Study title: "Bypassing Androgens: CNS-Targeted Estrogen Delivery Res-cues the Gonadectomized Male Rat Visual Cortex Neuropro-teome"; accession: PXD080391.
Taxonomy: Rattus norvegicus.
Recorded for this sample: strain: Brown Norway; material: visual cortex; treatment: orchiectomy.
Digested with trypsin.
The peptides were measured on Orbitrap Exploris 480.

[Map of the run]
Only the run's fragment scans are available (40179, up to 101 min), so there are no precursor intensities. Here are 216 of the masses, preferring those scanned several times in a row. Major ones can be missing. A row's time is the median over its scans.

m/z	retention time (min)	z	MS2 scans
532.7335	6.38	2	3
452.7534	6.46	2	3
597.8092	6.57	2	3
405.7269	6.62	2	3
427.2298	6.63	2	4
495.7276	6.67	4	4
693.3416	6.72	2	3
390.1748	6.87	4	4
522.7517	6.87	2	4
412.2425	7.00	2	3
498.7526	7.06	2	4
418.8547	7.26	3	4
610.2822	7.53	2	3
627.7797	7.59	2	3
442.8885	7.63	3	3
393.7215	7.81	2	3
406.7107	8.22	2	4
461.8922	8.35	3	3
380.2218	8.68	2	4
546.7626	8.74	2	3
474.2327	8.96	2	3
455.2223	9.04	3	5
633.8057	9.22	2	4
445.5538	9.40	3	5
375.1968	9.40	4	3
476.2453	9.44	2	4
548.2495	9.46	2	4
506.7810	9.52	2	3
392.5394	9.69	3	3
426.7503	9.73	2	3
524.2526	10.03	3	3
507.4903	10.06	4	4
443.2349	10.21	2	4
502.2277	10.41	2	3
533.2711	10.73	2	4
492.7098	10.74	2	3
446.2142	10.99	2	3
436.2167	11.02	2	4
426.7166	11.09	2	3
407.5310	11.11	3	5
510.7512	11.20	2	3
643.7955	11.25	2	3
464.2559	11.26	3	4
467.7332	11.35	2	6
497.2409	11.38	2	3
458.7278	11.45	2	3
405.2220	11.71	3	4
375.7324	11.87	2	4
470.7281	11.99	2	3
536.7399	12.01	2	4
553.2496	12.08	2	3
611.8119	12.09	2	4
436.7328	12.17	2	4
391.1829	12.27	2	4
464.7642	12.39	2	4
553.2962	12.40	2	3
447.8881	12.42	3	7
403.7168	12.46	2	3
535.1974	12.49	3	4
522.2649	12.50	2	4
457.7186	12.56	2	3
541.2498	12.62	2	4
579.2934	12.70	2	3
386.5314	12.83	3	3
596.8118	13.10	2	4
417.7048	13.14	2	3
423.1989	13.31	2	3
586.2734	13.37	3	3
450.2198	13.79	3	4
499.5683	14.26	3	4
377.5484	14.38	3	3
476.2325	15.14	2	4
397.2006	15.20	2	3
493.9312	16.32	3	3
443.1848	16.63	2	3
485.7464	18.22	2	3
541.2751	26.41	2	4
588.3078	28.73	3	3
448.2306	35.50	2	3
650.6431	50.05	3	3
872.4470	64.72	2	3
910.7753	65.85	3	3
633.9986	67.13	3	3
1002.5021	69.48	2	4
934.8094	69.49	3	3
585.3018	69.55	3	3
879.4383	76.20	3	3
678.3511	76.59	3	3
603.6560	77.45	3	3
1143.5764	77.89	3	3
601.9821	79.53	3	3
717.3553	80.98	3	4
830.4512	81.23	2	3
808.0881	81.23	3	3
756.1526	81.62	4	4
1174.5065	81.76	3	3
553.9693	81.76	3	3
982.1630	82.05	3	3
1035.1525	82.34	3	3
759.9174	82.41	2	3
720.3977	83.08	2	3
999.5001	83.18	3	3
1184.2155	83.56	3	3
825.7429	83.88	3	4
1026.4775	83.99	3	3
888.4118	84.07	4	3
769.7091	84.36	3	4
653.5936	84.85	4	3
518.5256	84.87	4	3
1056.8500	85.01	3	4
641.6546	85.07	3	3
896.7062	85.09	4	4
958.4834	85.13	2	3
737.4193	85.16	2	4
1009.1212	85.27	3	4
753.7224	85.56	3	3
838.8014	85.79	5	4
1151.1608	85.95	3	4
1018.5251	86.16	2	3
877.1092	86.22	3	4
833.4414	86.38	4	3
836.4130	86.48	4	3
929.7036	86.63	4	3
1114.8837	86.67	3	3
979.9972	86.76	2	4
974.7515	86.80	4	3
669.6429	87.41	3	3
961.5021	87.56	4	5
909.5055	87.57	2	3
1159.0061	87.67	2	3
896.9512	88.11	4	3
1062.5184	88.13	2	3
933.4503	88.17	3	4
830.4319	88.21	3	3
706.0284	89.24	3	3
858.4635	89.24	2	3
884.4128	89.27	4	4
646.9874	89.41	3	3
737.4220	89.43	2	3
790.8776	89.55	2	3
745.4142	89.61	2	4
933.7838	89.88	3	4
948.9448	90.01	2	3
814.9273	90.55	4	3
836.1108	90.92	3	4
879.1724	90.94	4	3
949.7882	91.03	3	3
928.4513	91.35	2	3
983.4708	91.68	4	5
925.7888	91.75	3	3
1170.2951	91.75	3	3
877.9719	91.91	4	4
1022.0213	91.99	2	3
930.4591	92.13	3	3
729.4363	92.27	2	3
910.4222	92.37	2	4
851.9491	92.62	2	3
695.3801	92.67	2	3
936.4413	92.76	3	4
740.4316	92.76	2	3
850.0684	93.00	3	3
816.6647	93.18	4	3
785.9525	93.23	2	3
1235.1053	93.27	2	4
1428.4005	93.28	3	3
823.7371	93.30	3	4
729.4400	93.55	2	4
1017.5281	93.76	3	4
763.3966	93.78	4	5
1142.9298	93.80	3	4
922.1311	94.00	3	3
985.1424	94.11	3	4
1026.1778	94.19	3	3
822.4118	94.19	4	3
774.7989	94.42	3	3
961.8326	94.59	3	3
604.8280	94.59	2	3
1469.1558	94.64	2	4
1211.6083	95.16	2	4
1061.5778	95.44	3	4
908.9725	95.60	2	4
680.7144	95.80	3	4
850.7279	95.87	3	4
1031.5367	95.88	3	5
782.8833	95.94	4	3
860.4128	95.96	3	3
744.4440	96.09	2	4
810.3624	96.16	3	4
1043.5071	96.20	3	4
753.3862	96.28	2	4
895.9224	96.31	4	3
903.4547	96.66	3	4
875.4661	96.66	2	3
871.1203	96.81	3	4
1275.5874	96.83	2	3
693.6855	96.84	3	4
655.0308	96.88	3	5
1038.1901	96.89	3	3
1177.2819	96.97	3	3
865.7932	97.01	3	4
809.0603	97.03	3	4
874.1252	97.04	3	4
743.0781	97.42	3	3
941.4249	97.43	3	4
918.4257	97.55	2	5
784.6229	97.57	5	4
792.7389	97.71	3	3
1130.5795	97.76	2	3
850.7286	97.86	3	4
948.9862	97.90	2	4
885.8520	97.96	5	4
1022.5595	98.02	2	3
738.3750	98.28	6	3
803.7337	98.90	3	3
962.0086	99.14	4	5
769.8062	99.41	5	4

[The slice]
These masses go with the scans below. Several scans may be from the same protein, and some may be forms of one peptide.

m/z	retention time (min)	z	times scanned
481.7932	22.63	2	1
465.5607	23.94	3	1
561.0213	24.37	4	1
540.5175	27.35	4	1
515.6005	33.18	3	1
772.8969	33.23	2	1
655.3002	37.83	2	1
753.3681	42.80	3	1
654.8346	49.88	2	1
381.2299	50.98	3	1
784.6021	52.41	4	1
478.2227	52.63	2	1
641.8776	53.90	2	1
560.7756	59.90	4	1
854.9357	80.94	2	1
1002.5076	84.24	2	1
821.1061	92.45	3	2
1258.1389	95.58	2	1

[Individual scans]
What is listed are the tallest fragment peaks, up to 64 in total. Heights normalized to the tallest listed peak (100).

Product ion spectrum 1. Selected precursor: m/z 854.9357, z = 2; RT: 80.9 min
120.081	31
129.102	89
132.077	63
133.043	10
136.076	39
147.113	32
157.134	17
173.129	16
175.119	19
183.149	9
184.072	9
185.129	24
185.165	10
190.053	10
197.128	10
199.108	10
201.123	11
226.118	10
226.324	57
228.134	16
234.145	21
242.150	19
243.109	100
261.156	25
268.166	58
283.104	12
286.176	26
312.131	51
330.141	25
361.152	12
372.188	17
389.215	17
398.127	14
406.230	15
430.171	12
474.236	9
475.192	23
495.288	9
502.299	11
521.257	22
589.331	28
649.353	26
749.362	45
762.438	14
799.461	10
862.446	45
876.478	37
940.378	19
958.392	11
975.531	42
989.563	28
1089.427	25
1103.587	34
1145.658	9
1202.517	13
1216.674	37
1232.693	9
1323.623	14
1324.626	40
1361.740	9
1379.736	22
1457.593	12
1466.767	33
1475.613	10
Rank 1: NQSYLQLLC[+57.0215]SLQNK (99%)
From: Outer kinetochore KNL1 complex subunit ZWINT (Zwint, Q8VIL3)
Interpreted peaks: 147.113 [y1], 261.156 [y2], 389.215 [y3], 502.299 [y4], 589.331 [y5], 749.362 [y6], 862.446 [y7], 975.531 [y8], 1103.587 [y9], 1216.674 [y10], 1379.736 [y11], 1466.767 [y12], 243.109 [b2], 330.141 [b3], 129.102 [y1-H2O], 372.188 [y3-NH3], 312.131 [b3-H2O], 475.192 [b4-H2O], 173.129 [int. SL-CO], 201.123 [int. SL], 242.150 [int. LQ], 361.152 [int. LC[+57.0215]S], 474.236 [int. LLC[+57.0215]S], 133.043 [immonium C(cam)], 136.076 [immonium Y]
Probable second peptide in the scan: EGNDLYHEMIESGVINLKDATSK, charge 3, m/z 855.08; its peaks: 234.145 [y2], 406.230 [y4], 521.257 [y5], 649.353 [y6], 762.438 [y7], 876.478 [y8], 958.392 [b8], 989.563 [y9], 1089.427 [b9], 1145.658 [y11], 1202.517 [b10], 1232.693 [y12], 1475.613 [b13]

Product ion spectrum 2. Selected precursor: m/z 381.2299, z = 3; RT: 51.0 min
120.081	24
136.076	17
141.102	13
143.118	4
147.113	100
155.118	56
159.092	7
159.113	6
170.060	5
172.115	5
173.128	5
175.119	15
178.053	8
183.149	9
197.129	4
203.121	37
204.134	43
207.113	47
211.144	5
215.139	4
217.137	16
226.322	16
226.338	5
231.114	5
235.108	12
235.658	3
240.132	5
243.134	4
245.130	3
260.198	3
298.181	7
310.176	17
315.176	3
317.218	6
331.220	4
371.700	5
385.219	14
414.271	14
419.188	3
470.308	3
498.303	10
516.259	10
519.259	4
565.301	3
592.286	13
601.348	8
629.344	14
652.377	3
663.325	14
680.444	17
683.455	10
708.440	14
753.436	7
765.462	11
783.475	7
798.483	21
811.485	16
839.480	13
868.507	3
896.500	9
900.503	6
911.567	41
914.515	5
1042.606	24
Rank 1: VMLDRIPLGK (99%)
From: L-xylulose reductase (Dcxr, Q920P0)
Interpreted peaks: 147.113 [y1], 204.134 [y2], 317.218 [y3], 159.113 [y3^2+], 414.271 [y4], 683.455 [y6], 798.483 [y7], 911.567 [y8], 1042.606 [y9], 231.114 [b2], 203.121 [a2], 385.219 [int. LDR], 498.303 [int. LDRI], 516.259 [int. MLDR]

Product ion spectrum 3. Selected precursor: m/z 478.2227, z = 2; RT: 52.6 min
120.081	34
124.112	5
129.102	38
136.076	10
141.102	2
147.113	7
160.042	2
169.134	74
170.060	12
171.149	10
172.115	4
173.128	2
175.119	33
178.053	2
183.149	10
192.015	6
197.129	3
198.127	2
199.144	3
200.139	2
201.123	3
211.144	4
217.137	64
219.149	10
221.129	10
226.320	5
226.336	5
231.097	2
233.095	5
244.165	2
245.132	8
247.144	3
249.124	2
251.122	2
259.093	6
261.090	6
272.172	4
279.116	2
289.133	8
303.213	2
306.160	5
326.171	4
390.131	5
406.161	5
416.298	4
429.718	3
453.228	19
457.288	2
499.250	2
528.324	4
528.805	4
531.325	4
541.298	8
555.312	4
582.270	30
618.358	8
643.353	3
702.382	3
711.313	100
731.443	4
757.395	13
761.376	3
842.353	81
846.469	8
Rank 1: IMEEFMR (99%)
From: Outer kinetochore KNL1 complex subunit ZWINT (Zwint, Q8VIL3)
Interpreted peaks: 175.119 [y1], 306.160 [y2], 453.228 [y3], 582.270 [y4], 711.313 [y5], 842.353 [y6], 245.132 [b2], 289.133 [y2-NH3], 217.137 [a2], 231.097 [int. EE-CO], 233.095 [int. ME-CO], 251.122 [int. FM-CO], 259.093 [int. EE], 261.090 [int. ME], 279.116 [int. FM], 390.131 [int. MEE], 406.161 [int. EEF], 120.081 [immonium F]

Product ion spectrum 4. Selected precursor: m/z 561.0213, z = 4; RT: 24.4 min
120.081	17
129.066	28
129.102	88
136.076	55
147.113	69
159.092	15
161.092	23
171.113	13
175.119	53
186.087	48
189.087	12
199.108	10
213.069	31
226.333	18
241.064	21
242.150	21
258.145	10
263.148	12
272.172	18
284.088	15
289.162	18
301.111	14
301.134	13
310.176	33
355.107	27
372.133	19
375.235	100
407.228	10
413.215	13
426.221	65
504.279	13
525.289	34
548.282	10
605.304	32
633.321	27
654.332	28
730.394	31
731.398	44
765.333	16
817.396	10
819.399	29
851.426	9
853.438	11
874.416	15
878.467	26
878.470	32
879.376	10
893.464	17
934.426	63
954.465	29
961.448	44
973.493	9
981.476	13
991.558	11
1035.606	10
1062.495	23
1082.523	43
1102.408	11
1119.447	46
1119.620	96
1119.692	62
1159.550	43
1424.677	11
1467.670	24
Rank 1: TSTLRHEEQPTSGYEVHNR (99%)
From: Tight junction protein ZO-1 (Tjp1, A0A0G2K2P5)
Interpreted peaks: 175.119 [y1], 289.162 [y2], 426.221 [y3], 525.289 [y4], 263.148 [y4^2+], 654.332 [y5], 817.396 [y6], 874.416 [y7], 961.448 [y8], 1062.495 [y9], 1159.550 [y10], 189.087 [b2], 413.215 [b7^2+], 954.465 [b8], 1082.523 [b9], 1424.677 [b13], 161.092 [a2], 136.076 [immonium Y]
Probable second peptide in the scan: GQDWEQTQK, charge 2, m/z 560.26; its peaks: 147.113 [y1], 186.087 [b2], 504.279 [y4], 633.321 [y5], 819.399 [y6], 934.426 [y7]

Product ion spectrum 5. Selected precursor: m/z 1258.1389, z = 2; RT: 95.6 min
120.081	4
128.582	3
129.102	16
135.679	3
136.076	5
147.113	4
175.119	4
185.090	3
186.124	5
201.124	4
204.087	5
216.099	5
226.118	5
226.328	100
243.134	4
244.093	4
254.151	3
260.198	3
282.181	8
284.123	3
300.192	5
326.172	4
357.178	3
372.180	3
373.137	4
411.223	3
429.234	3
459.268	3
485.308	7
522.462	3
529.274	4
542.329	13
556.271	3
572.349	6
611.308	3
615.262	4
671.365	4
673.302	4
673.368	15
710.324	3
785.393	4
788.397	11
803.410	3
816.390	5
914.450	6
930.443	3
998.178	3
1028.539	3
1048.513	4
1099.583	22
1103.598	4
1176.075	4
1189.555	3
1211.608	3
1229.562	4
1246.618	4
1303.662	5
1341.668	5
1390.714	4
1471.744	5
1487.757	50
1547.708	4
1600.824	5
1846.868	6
Rank 1: LSVLEEDQLPSGFPTIDMGPQLK via the M+1 peak (95%)
From: Receptor-type tyrosine-protein phosphatase F (Ptprf, Q64604)
Interpreted peaks: 147.113 [y1], 260.198 [y2], 485.308 [y4], 673.368 [y6], 788.397 [y7], 1099.583 [y10], 1303.662 [y12], 1390.714 [y13], 1487.757 [y14], 1600.824 [y15], 201.124 [b2], 300.192 [b3], 671.365 [b6], 914.450 [b8], 1211.608 [b11], 129.102 [y1-H2O], 282.181 [b3-H2O], 357.178 [int. DQL], 373.137 [int. EDQ], 429.234 [int. SVLE], 120.081 [immonium F]

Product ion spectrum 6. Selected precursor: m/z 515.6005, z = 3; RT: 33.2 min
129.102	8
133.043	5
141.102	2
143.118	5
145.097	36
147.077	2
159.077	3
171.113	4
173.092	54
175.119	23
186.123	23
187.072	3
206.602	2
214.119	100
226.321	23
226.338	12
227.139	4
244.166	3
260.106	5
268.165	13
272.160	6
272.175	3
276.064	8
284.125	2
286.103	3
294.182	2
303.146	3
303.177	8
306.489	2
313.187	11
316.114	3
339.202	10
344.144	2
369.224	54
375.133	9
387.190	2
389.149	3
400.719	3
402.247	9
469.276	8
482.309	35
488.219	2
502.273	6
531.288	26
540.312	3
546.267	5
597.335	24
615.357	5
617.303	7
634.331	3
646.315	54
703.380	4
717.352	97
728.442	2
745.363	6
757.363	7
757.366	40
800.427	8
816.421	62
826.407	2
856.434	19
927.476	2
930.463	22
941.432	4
Rank 1: YRPEAQPYAPAGPK (90%)
From: Tight junction protein ZO-1 (Tjp1, A0A0G2K2P5)
Interpreted peaks: 244.166 [y2], 469.276 [y5], 540.312 [y6], 703.380 [y7], 800.427 [y8], 400.719 [y8^2+], 546.267 [b4], 617.303 [b5], 745.363 [b6], 129.102 [y1-H2O], 227.139 [y2-NH3], 303.146 [b2-NH3]
Probable second peptide in the scan: TAVC[+57.0215]DIPPR, charge 2, m/z 514.76; its peaks: 173.092 [b2], 175.119 [y1], 272.160 [b3], 369.224 [y3], 482.309 [y4], 597.335 [y5], 757.366 [y6], 856.434 [y7], 927.476 [y8]

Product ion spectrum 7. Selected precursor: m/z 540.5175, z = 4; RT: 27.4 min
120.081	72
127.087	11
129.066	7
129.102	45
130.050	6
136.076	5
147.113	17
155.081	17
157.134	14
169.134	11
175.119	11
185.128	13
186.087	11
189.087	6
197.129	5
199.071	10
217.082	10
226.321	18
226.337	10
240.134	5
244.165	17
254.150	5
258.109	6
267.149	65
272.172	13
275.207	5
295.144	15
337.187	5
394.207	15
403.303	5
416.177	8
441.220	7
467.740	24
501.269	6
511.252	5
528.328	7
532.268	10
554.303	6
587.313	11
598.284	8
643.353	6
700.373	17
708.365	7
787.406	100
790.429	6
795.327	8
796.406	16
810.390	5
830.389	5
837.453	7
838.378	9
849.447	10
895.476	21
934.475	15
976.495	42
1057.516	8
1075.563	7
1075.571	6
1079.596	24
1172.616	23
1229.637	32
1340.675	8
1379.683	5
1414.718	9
Rank 1: QETGISEGQGPVGEEEEKKK (99%)
From: Density-regulated protein (Denr, B0BNB2)
Interpreted peaks: 147.113 [y1], 275.207 [y2], 403.303 [y3], 790.429 [y6], 976.495 [y8], 1075.563 [y9], 1172.616 [y10], 1229.637 [y11], 1414.718 [y13], 258.109 [b2], 416.177 [b4], 129.102 [y1-H2O], 1340.675 [y12-NH3], 511.252 [b5-H2O], 598.284 [b6-H2O]
Probable second peptide in the scan: FFSGDRGAPK, charge 2, m/z 541.28; its peaks: 244.165 [y2], 295.144 [b2], 528.328 [y5], 643.353 [y6], 700.373 [y7], 787.406 [y8], 934.475 [y9]

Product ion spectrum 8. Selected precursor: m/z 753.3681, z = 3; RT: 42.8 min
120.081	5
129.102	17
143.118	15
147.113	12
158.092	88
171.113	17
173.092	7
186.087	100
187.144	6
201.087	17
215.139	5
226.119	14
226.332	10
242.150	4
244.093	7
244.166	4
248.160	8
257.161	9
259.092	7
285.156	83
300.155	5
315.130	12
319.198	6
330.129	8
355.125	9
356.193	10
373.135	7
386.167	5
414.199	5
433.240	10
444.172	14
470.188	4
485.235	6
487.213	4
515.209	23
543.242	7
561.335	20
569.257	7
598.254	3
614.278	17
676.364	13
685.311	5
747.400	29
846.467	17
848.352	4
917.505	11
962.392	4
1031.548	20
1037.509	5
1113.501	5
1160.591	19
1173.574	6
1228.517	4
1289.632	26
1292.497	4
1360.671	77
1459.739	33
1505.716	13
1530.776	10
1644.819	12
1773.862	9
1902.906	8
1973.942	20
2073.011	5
Rank 1: NAVAEENAVAEENAVADKNATK (99%)
From: Outer kinetochore KNL1 complex subunit ZWINT (Zwint, Q8VIL3)
Interpreted peaks: 147.113 [y1], 248.160 [y2], 319.198 [y3], 433.240 [y4], 561.335 [y5], 676.364 [y6], 747.400 [y7], 846.467 [y8], 917.505 [y9], 1031.548 [y10], 1160.591 [y11], 1289.632 [y12], 1360.671 [y13], 1459.739 [y14], 1530.776 [y15], 1644.819 [y16], 1773.862 [y17], 1902.906 [y18], 1973.942 [y19], 2073.011 [y20], 186.087 [b2], 285.156 [b3], 356.193 [b4], 485.235 [b5], 614.278 [b6], 129.102 [y1-H2O], 158.092 [a2], 257.161 [a3], 143.118 [int. AV-CO], 171.113 [int. AV], 173.092 [int. AT], 201.087 [int. AE], 242.150 [int. AVA], 244.093 [int. EN], 259.092 [int. EE], 300.155 [int. VAE], 315.130 [int. ENA], 330.129 [int. AEE], 355.125 [int. EEN-H2O], 373.135 [int. EEN], 414.199 [int. ENAV], 444.172 [int. AEEN]

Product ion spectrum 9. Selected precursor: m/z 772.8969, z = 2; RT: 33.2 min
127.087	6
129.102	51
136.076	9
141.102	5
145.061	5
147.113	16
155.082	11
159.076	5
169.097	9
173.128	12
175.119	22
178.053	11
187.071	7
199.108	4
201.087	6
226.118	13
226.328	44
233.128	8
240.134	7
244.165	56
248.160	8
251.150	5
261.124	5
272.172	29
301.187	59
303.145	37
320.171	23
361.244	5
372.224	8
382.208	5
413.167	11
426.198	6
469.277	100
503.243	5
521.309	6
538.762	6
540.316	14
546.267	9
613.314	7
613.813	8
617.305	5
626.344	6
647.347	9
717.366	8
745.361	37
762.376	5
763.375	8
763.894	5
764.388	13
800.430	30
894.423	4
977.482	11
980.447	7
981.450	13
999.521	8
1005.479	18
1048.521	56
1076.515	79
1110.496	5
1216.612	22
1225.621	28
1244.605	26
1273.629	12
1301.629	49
The same neutral mass as scan 6, at another charge and at about the same time. Shared peaks include that scan's b4, b5, b6, y2, y5, y6 and y8.
Rank 1: YRPEAQPYAPAGPK (99%)
From: Tight junction protein ZO-1 (Tjp1, A0A0G2K2P5)
Interpreted peaks: 147.113 [y1], 244.165 [y2], 301.187 [y3], 372.224 [y4], 469.277 [y5], 540.316 [y6], 800.430 [y8], 999.521 [y10], 1225.621 [y12], 613.314 [y12^2+], 320.171 [b2], 546.267 [b4], 617.305 [b5], 745.361 [b6], 1005.479 [b8], 503.243 [b8^2+], 1076.515 [b9], 538.762 [b9^2+], 1244.605 [b11], 1301.629 [b12], 129.102 [y1-H2O], 303.145 [b2-NH3], 717.366 [a6], 977.482 [a8], 1048.521 [a9], 1216.612 [a11], 1273.629 [a12], 763.894 [p-H2O^2+], 764.388 [p-NH3^2+], 127.087 [int. GP-CO], 141.102 [int. AP-CO], 155.082 [int. GP], 169.097 [int. AP], 201.087 [int. EA], 226.118 [int. QP], 233.128 [int. PY-CO], 240.134 [int. APA], 261.124 [int. PY], 426.198 [int. PEAQ], 136.076 [immonium Y], 613.813 [y12^2+ isotope]

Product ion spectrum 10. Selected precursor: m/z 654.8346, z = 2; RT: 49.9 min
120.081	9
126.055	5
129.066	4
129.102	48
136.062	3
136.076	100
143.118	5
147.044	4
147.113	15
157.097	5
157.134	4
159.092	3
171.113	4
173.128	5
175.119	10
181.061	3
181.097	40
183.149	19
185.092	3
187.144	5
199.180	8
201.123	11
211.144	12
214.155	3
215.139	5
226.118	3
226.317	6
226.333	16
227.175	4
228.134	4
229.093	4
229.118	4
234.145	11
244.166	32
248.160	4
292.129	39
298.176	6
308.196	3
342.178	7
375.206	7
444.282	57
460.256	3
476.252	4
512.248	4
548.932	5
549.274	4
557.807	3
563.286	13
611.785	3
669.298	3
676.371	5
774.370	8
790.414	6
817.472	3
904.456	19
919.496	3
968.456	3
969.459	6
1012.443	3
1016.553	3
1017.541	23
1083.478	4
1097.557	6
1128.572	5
Rank 1: YQINNISTMPK (99%)
From: Tight junction protein ZO-1 (Tjp1, A0A0G2K2P5)
Interpreted peaks: 147.113 [y1], 244.166 [y2], 375.206 [y3], 476.252 [y4], 563.286 [y5], 676.371 [y6], 790.414 [y7], 904.456 [y8], 1017.541 [y9], 292.129 [b2], 129.102 [y1-H2O], 1128.572 [y10-NH3], 342.178 [int. INN], 136.076 [immonium Y]

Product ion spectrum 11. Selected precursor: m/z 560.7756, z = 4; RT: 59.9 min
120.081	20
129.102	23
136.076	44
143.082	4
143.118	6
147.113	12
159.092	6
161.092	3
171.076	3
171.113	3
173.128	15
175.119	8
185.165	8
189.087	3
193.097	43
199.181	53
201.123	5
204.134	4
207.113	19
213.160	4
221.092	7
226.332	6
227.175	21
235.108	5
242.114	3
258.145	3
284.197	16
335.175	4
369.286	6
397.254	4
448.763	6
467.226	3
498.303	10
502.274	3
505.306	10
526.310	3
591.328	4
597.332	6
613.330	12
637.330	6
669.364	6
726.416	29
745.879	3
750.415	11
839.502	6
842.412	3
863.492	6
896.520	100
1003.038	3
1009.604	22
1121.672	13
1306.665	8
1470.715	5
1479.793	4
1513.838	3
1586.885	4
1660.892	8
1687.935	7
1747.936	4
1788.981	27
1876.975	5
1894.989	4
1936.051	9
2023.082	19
Rank 1: STAMEETAIWEQHTVTLHR (90%)
From: Tight junction protein ZO-1 (Tjp1, A0A0G2K2P5)
Interpreted peaks: 175.119 [y1], 526.310 [y4], 863.492 [y7], 1306.665 [y10], 189.087 [b2], 171.076 [b2-H2O], 242.114 [b3-H2O], 161.092 [a2], 159.092 [immonium W]

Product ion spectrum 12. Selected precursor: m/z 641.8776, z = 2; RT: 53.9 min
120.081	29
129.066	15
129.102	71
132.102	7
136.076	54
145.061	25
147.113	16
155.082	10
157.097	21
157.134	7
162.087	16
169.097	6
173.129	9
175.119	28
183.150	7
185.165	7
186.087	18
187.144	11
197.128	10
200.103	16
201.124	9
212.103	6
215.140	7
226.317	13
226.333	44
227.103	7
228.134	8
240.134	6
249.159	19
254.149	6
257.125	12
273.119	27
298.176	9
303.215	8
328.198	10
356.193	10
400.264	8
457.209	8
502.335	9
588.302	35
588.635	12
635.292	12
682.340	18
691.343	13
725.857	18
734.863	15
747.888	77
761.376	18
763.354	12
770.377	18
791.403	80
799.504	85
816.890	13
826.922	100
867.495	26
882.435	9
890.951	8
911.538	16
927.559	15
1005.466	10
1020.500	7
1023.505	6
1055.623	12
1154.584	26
Rank 1: GVAGAQPTVTLLR (99%)
From: Prolow-density lipoprotein receptor-related protein 1 (Lrp1, G3V928)
Interpreted peaks: 175.119 [y1], 502.335 [y4], 799.504 [y7], 927.559 [y8], 1055.623 [y10], 157.097 [b2], 228.134 [b3], 356.193 [b5], 129.102 [a2], 328.198 [a5], 200.103 [int. AGA], 257.125 [int. GAQ], 298.176 [int. PTV]

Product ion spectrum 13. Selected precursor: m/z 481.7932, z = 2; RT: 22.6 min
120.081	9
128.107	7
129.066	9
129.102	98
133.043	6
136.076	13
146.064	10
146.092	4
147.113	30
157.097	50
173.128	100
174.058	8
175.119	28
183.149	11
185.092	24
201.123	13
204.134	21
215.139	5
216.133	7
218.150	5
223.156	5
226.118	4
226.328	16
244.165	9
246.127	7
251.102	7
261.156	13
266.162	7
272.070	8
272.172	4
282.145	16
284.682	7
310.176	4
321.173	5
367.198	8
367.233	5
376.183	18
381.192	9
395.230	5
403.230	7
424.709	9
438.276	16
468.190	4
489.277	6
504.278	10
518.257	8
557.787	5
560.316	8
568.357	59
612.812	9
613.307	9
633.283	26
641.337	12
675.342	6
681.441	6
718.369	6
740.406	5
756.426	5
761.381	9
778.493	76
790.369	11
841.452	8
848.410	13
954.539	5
Rank 1: SPPIPAKPR (99%)
From: Myelin-associated oligodendrocyte basic protein (Mobp, Q63327)
Interpreted peaks: 175.119 [y1], 272.172 [y2], 568.357 [y5], 284.682 [y5^2+], 681.441 [y6], 778.493 [y7], 438.276 [y8^2+], 185.092 [b2], 282.145 [b3], 395.230 [b4], 157.097 [a2], 367.233 [a4]

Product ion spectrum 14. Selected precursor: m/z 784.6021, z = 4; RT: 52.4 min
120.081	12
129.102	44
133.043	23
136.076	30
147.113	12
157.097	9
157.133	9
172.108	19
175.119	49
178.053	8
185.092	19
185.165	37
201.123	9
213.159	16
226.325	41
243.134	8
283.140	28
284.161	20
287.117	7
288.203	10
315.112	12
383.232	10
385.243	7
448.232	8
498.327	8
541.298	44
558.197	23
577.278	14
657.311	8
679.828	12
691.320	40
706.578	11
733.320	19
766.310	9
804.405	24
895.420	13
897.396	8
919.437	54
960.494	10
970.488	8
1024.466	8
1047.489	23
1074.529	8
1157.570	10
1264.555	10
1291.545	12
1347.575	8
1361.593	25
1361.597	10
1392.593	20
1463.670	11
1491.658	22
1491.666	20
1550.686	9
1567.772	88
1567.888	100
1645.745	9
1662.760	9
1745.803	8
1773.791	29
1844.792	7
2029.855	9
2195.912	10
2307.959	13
Rank 1: AAYC[+57.0215]AC[+57.0215]RPGFHTVPGQPGC[+57.0215]QDINEC[+57.0215]LR via the M+1 peak (99%)
From: Prolow-density lipoprotein receptor-related protein 1 (Lrp1, G3V928)
Interpreted peaks: 175.119 [y1], 288.203 [y2], 448.232 [y3], 577.278 [y4], 691.320 [y5], 804.405 [y6], 919.437 [y7], 1047.489 [y8], 1264.555 [y10], 1361.593 [y11], 1291.545 [b11], 1392.593 [b12], 1491.658 [b13], 1645.745 [b15], 1773.791 [b16], 1463.670 [a13], 1745.803 [a16], 283.140 [int. PGQ], 315.112 [int. PGC[+57.0215]], 558.197 [int. PGC[+57.0215]QD], 120.081 [immonium F], 133.043 [immonium C(cam)], 136.076 [immonium Y]

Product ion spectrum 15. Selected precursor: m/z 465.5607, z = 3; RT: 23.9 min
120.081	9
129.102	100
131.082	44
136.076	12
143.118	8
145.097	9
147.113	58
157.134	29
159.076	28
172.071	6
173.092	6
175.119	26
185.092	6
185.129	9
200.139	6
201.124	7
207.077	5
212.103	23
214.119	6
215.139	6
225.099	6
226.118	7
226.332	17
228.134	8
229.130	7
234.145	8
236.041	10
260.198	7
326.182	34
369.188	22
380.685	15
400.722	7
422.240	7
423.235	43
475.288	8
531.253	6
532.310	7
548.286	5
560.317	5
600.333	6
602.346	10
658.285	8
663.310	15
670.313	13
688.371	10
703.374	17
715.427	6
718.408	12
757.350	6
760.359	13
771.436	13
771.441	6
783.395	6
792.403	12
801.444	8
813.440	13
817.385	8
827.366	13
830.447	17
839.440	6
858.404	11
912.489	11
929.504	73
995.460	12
Rank 1: ALTNHTVYC[+57.0215]STK (99%)
From: L-xylulose reductase (Dcxr, Q920P0)
Interpreted peaks: 147.113 [y1], 658.285 [y5], 757.350 [y6], 858.404 [y7], 995.460 [y8], 185.129 [b2], 129.102 [y1-H2O], 157.134 [a2], 136.076 [immonium Y]
Probable second peptide in the scan: NGPDQWSK, charge 2, m/z 466.22; its peaks: 172.071 [b2], 234.145 [y2], 548.286 [y4], 663.310 [y5], 760.359 [y6], 817.385 [y7]

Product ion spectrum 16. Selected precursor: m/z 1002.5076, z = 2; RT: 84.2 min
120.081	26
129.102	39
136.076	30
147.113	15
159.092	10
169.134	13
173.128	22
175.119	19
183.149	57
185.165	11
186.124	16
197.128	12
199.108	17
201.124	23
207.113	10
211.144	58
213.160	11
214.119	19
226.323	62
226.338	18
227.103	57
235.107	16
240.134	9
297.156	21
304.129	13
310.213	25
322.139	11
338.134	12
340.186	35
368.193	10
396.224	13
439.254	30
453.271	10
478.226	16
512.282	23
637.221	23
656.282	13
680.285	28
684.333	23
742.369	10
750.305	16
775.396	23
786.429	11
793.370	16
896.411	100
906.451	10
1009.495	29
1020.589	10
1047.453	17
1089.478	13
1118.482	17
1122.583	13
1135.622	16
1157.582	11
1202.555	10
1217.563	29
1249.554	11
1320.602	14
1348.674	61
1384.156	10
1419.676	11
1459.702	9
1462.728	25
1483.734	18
Rank 1: KGLPGSSKSSGENSPLESSR (65%); alternatively NVTVQPDDPISFMQLTAK (10%); alternatively anything else (25%)
The fragments do not clearly separate these candidates.
From: StAR-related lipid transfer protein 13 (Stard13, D3ZU63), if the peptide is right
Interpreted peaks under the best match: 175.119 [y1], 478.226 [y4], 775.396 [y7], 186.124 [b2], 906.451 [b19-H2O^2+]

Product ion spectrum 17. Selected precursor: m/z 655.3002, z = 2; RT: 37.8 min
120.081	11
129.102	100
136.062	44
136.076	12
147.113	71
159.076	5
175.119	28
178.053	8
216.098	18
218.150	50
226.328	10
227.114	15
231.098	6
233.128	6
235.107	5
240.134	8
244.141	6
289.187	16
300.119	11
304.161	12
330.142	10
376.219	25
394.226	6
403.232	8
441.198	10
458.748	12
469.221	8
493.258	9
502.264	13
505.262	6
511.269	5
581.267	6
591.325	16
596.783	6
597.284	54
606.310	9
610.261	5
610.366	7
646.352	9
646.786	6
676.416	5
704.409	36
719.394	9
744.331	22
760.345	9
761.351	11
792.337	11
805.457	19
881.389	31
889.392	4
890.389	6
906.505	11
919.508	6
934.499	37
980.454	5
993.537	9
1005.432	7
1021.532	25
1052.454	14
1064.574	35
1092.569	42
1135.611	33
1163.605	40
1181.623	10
Rank 1: none found
Part of the spectrum fits: SRFTVLTESAAK, charge 2, m/z 655.36; its peaks: 147.113 [y1], 218.150 [y2], 244.141 [b2], 289.187 [y3], 376.219 [y4], 505.262 [y5], 591.325 [b5], 606.310 [y6], 704.409 [b6], 719.394 [y7], 805.457 [b7], 919.508 [y9], 934.499 [b8], 1021.532 [b9], 1092.569 [b10], 1163.605 [b11]

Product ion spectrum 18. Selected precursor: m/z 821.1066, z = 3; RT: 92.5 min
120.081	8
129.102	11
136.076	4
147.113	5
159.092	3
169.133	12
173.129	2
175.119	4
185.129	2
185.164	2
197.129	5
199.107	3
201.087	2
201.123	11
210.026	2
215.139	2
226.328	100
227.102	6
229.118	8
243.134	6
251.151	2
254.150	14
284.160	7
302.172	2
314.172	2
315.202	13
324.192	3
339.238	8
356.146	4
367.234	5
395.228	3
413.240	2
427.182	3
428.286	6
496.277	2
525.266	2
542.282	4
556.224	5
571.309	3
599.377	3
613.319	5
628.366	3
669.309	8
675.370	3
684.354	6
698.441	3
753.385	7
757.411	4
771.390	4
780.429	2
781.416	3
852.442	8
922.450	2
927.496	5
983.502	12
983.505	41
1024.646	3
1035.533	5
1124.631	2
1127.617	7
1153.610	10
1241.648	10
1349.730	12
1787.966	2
Rank 1: EVLAEAASVLEPVGLPEEAELPAK (99%)
From: Outer kinetochore KNL1 complex subunit ZWINT (Zwint, Q8VIL3)
Interpreted peaks: 147.113 [y1], 315.202 [y3], 428.286 [y4], 628.366 [y6], 757.411 [y7], 983.505 [y9], 1153.610 [y11], 1349.730 [y13], 675.370 [y13^2+], 229.118 [b2], 413.240 [b4], 542.282 [b5], 613.319 [b6], 684.354 [b7], 771.390 [b8], 129.102 [y1-H2O], 324.192 [b3-H2O], 395.228 [b4-H2O], 753.385 [b8-H2O], 852.442 [b9-H2O], 201.123 [a2], 254.150 [int. PVG], 314.172 [int. LAE], 356.146 [int. PEE], 367.234 [int. PVGL], 427.182 [int. PEEA], 556.224 [int. PEEAE], 669.309 [int. PEEAEL]
Probable second peptide in the scan: STLVNSLFLTDLYR, charge 2, m/z 821.44; its peaks: 175.119 [y1], 302.172 [b3], 780.429 [y6], 927.496 [y7], 1127.617 [y9], 1241.648 [y10]

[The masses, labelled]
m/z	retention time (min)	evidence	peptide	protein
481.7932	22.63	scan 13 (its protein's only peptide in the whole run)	SPPIPAKPR	Mobp (rests on one peptide)
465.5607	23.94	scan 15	ALTNHTVYC[+57.0215]STK	Dcxr
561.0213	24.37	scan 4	TSTLRHEEQPTSGYEVHNR	Tjp1
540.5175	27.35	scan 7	QETGISEGQGPVGEEEEKKK	Denr
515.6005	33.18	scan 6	YRPEAQPYAPAGPK	Tjp1
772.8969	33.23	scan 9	YRPEAQPYAPAGPK	Tjp1
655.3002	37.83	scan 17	unlabelled	-
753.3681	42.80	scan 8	NAVAEENAVAEENAVADKNATK	Zwint
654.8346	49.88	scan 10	YQINNISTMPK	Tjp1
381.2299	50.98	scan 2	VMLDRIPLGK	Dcxr
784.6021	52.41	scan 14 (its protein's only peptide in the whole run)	AAYC[+57.0215]AC[+57.0215]RPGFHTVPGQPGC[+57.0215]QDINEC[+57.0215]LR via the M+1 peak	Lrp1 (rests on one peptide)
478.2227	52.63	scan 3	IMEEFMR	Zwint
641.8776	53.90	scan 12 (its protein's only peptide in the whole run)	GVAGAQPTVTLLR	Lrp1 (rests on one peptide)
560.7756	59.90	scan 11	STAMEETAIWEQHTVTLHR	Tjp1
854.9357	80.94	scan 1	NQSYLQLLC[+57.0215]SLQNK	Zwint
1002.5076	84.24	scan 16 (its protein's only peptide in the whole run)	KGLPGSSKSSGENSPLESSR (uncertain)	Stard13, if the peptide is right (rests on one peptide)
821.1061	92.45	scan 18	EVLAEAASVLEPVGLPEEAELPAK	Zwint
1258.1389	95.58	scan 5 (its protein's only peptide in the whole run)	LSVLEEDQLPSGFPTIDMGPQLK via the M+1 peak	Ptprf (rests on one peptide)

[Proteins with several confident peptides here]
- Scans 1, 3, 8 and 18: 4 peptides of Outer kinetochore KNL1 complex subunit ZWINT (Zwint, Q8VIL3). These scans cover residues 13-65 and 230-243 of its 266 residues.
- Scans 2 and 15: 2 peptides of L-xylulose reductase (Dcxr, Q920P0). These scans cover residues 142-153 and 199-208 of its 244 residues.
- Scans 4, 6, 9, 10 and 11: 4 peptides of Tight junction protein ZO-1 (Tjp1, A0A0G2K2P5). These scans cover residues 10-28, 1151-1183 and 1599-1609 of its 1765 residues.
- Scans 12 and 14: 2 peptides of Prolow-density lipoprotein receptor-related protein 1 (Lrp1, G3V928). These scans cover residues 772-784 and 3805-3831 of its 4545 residues.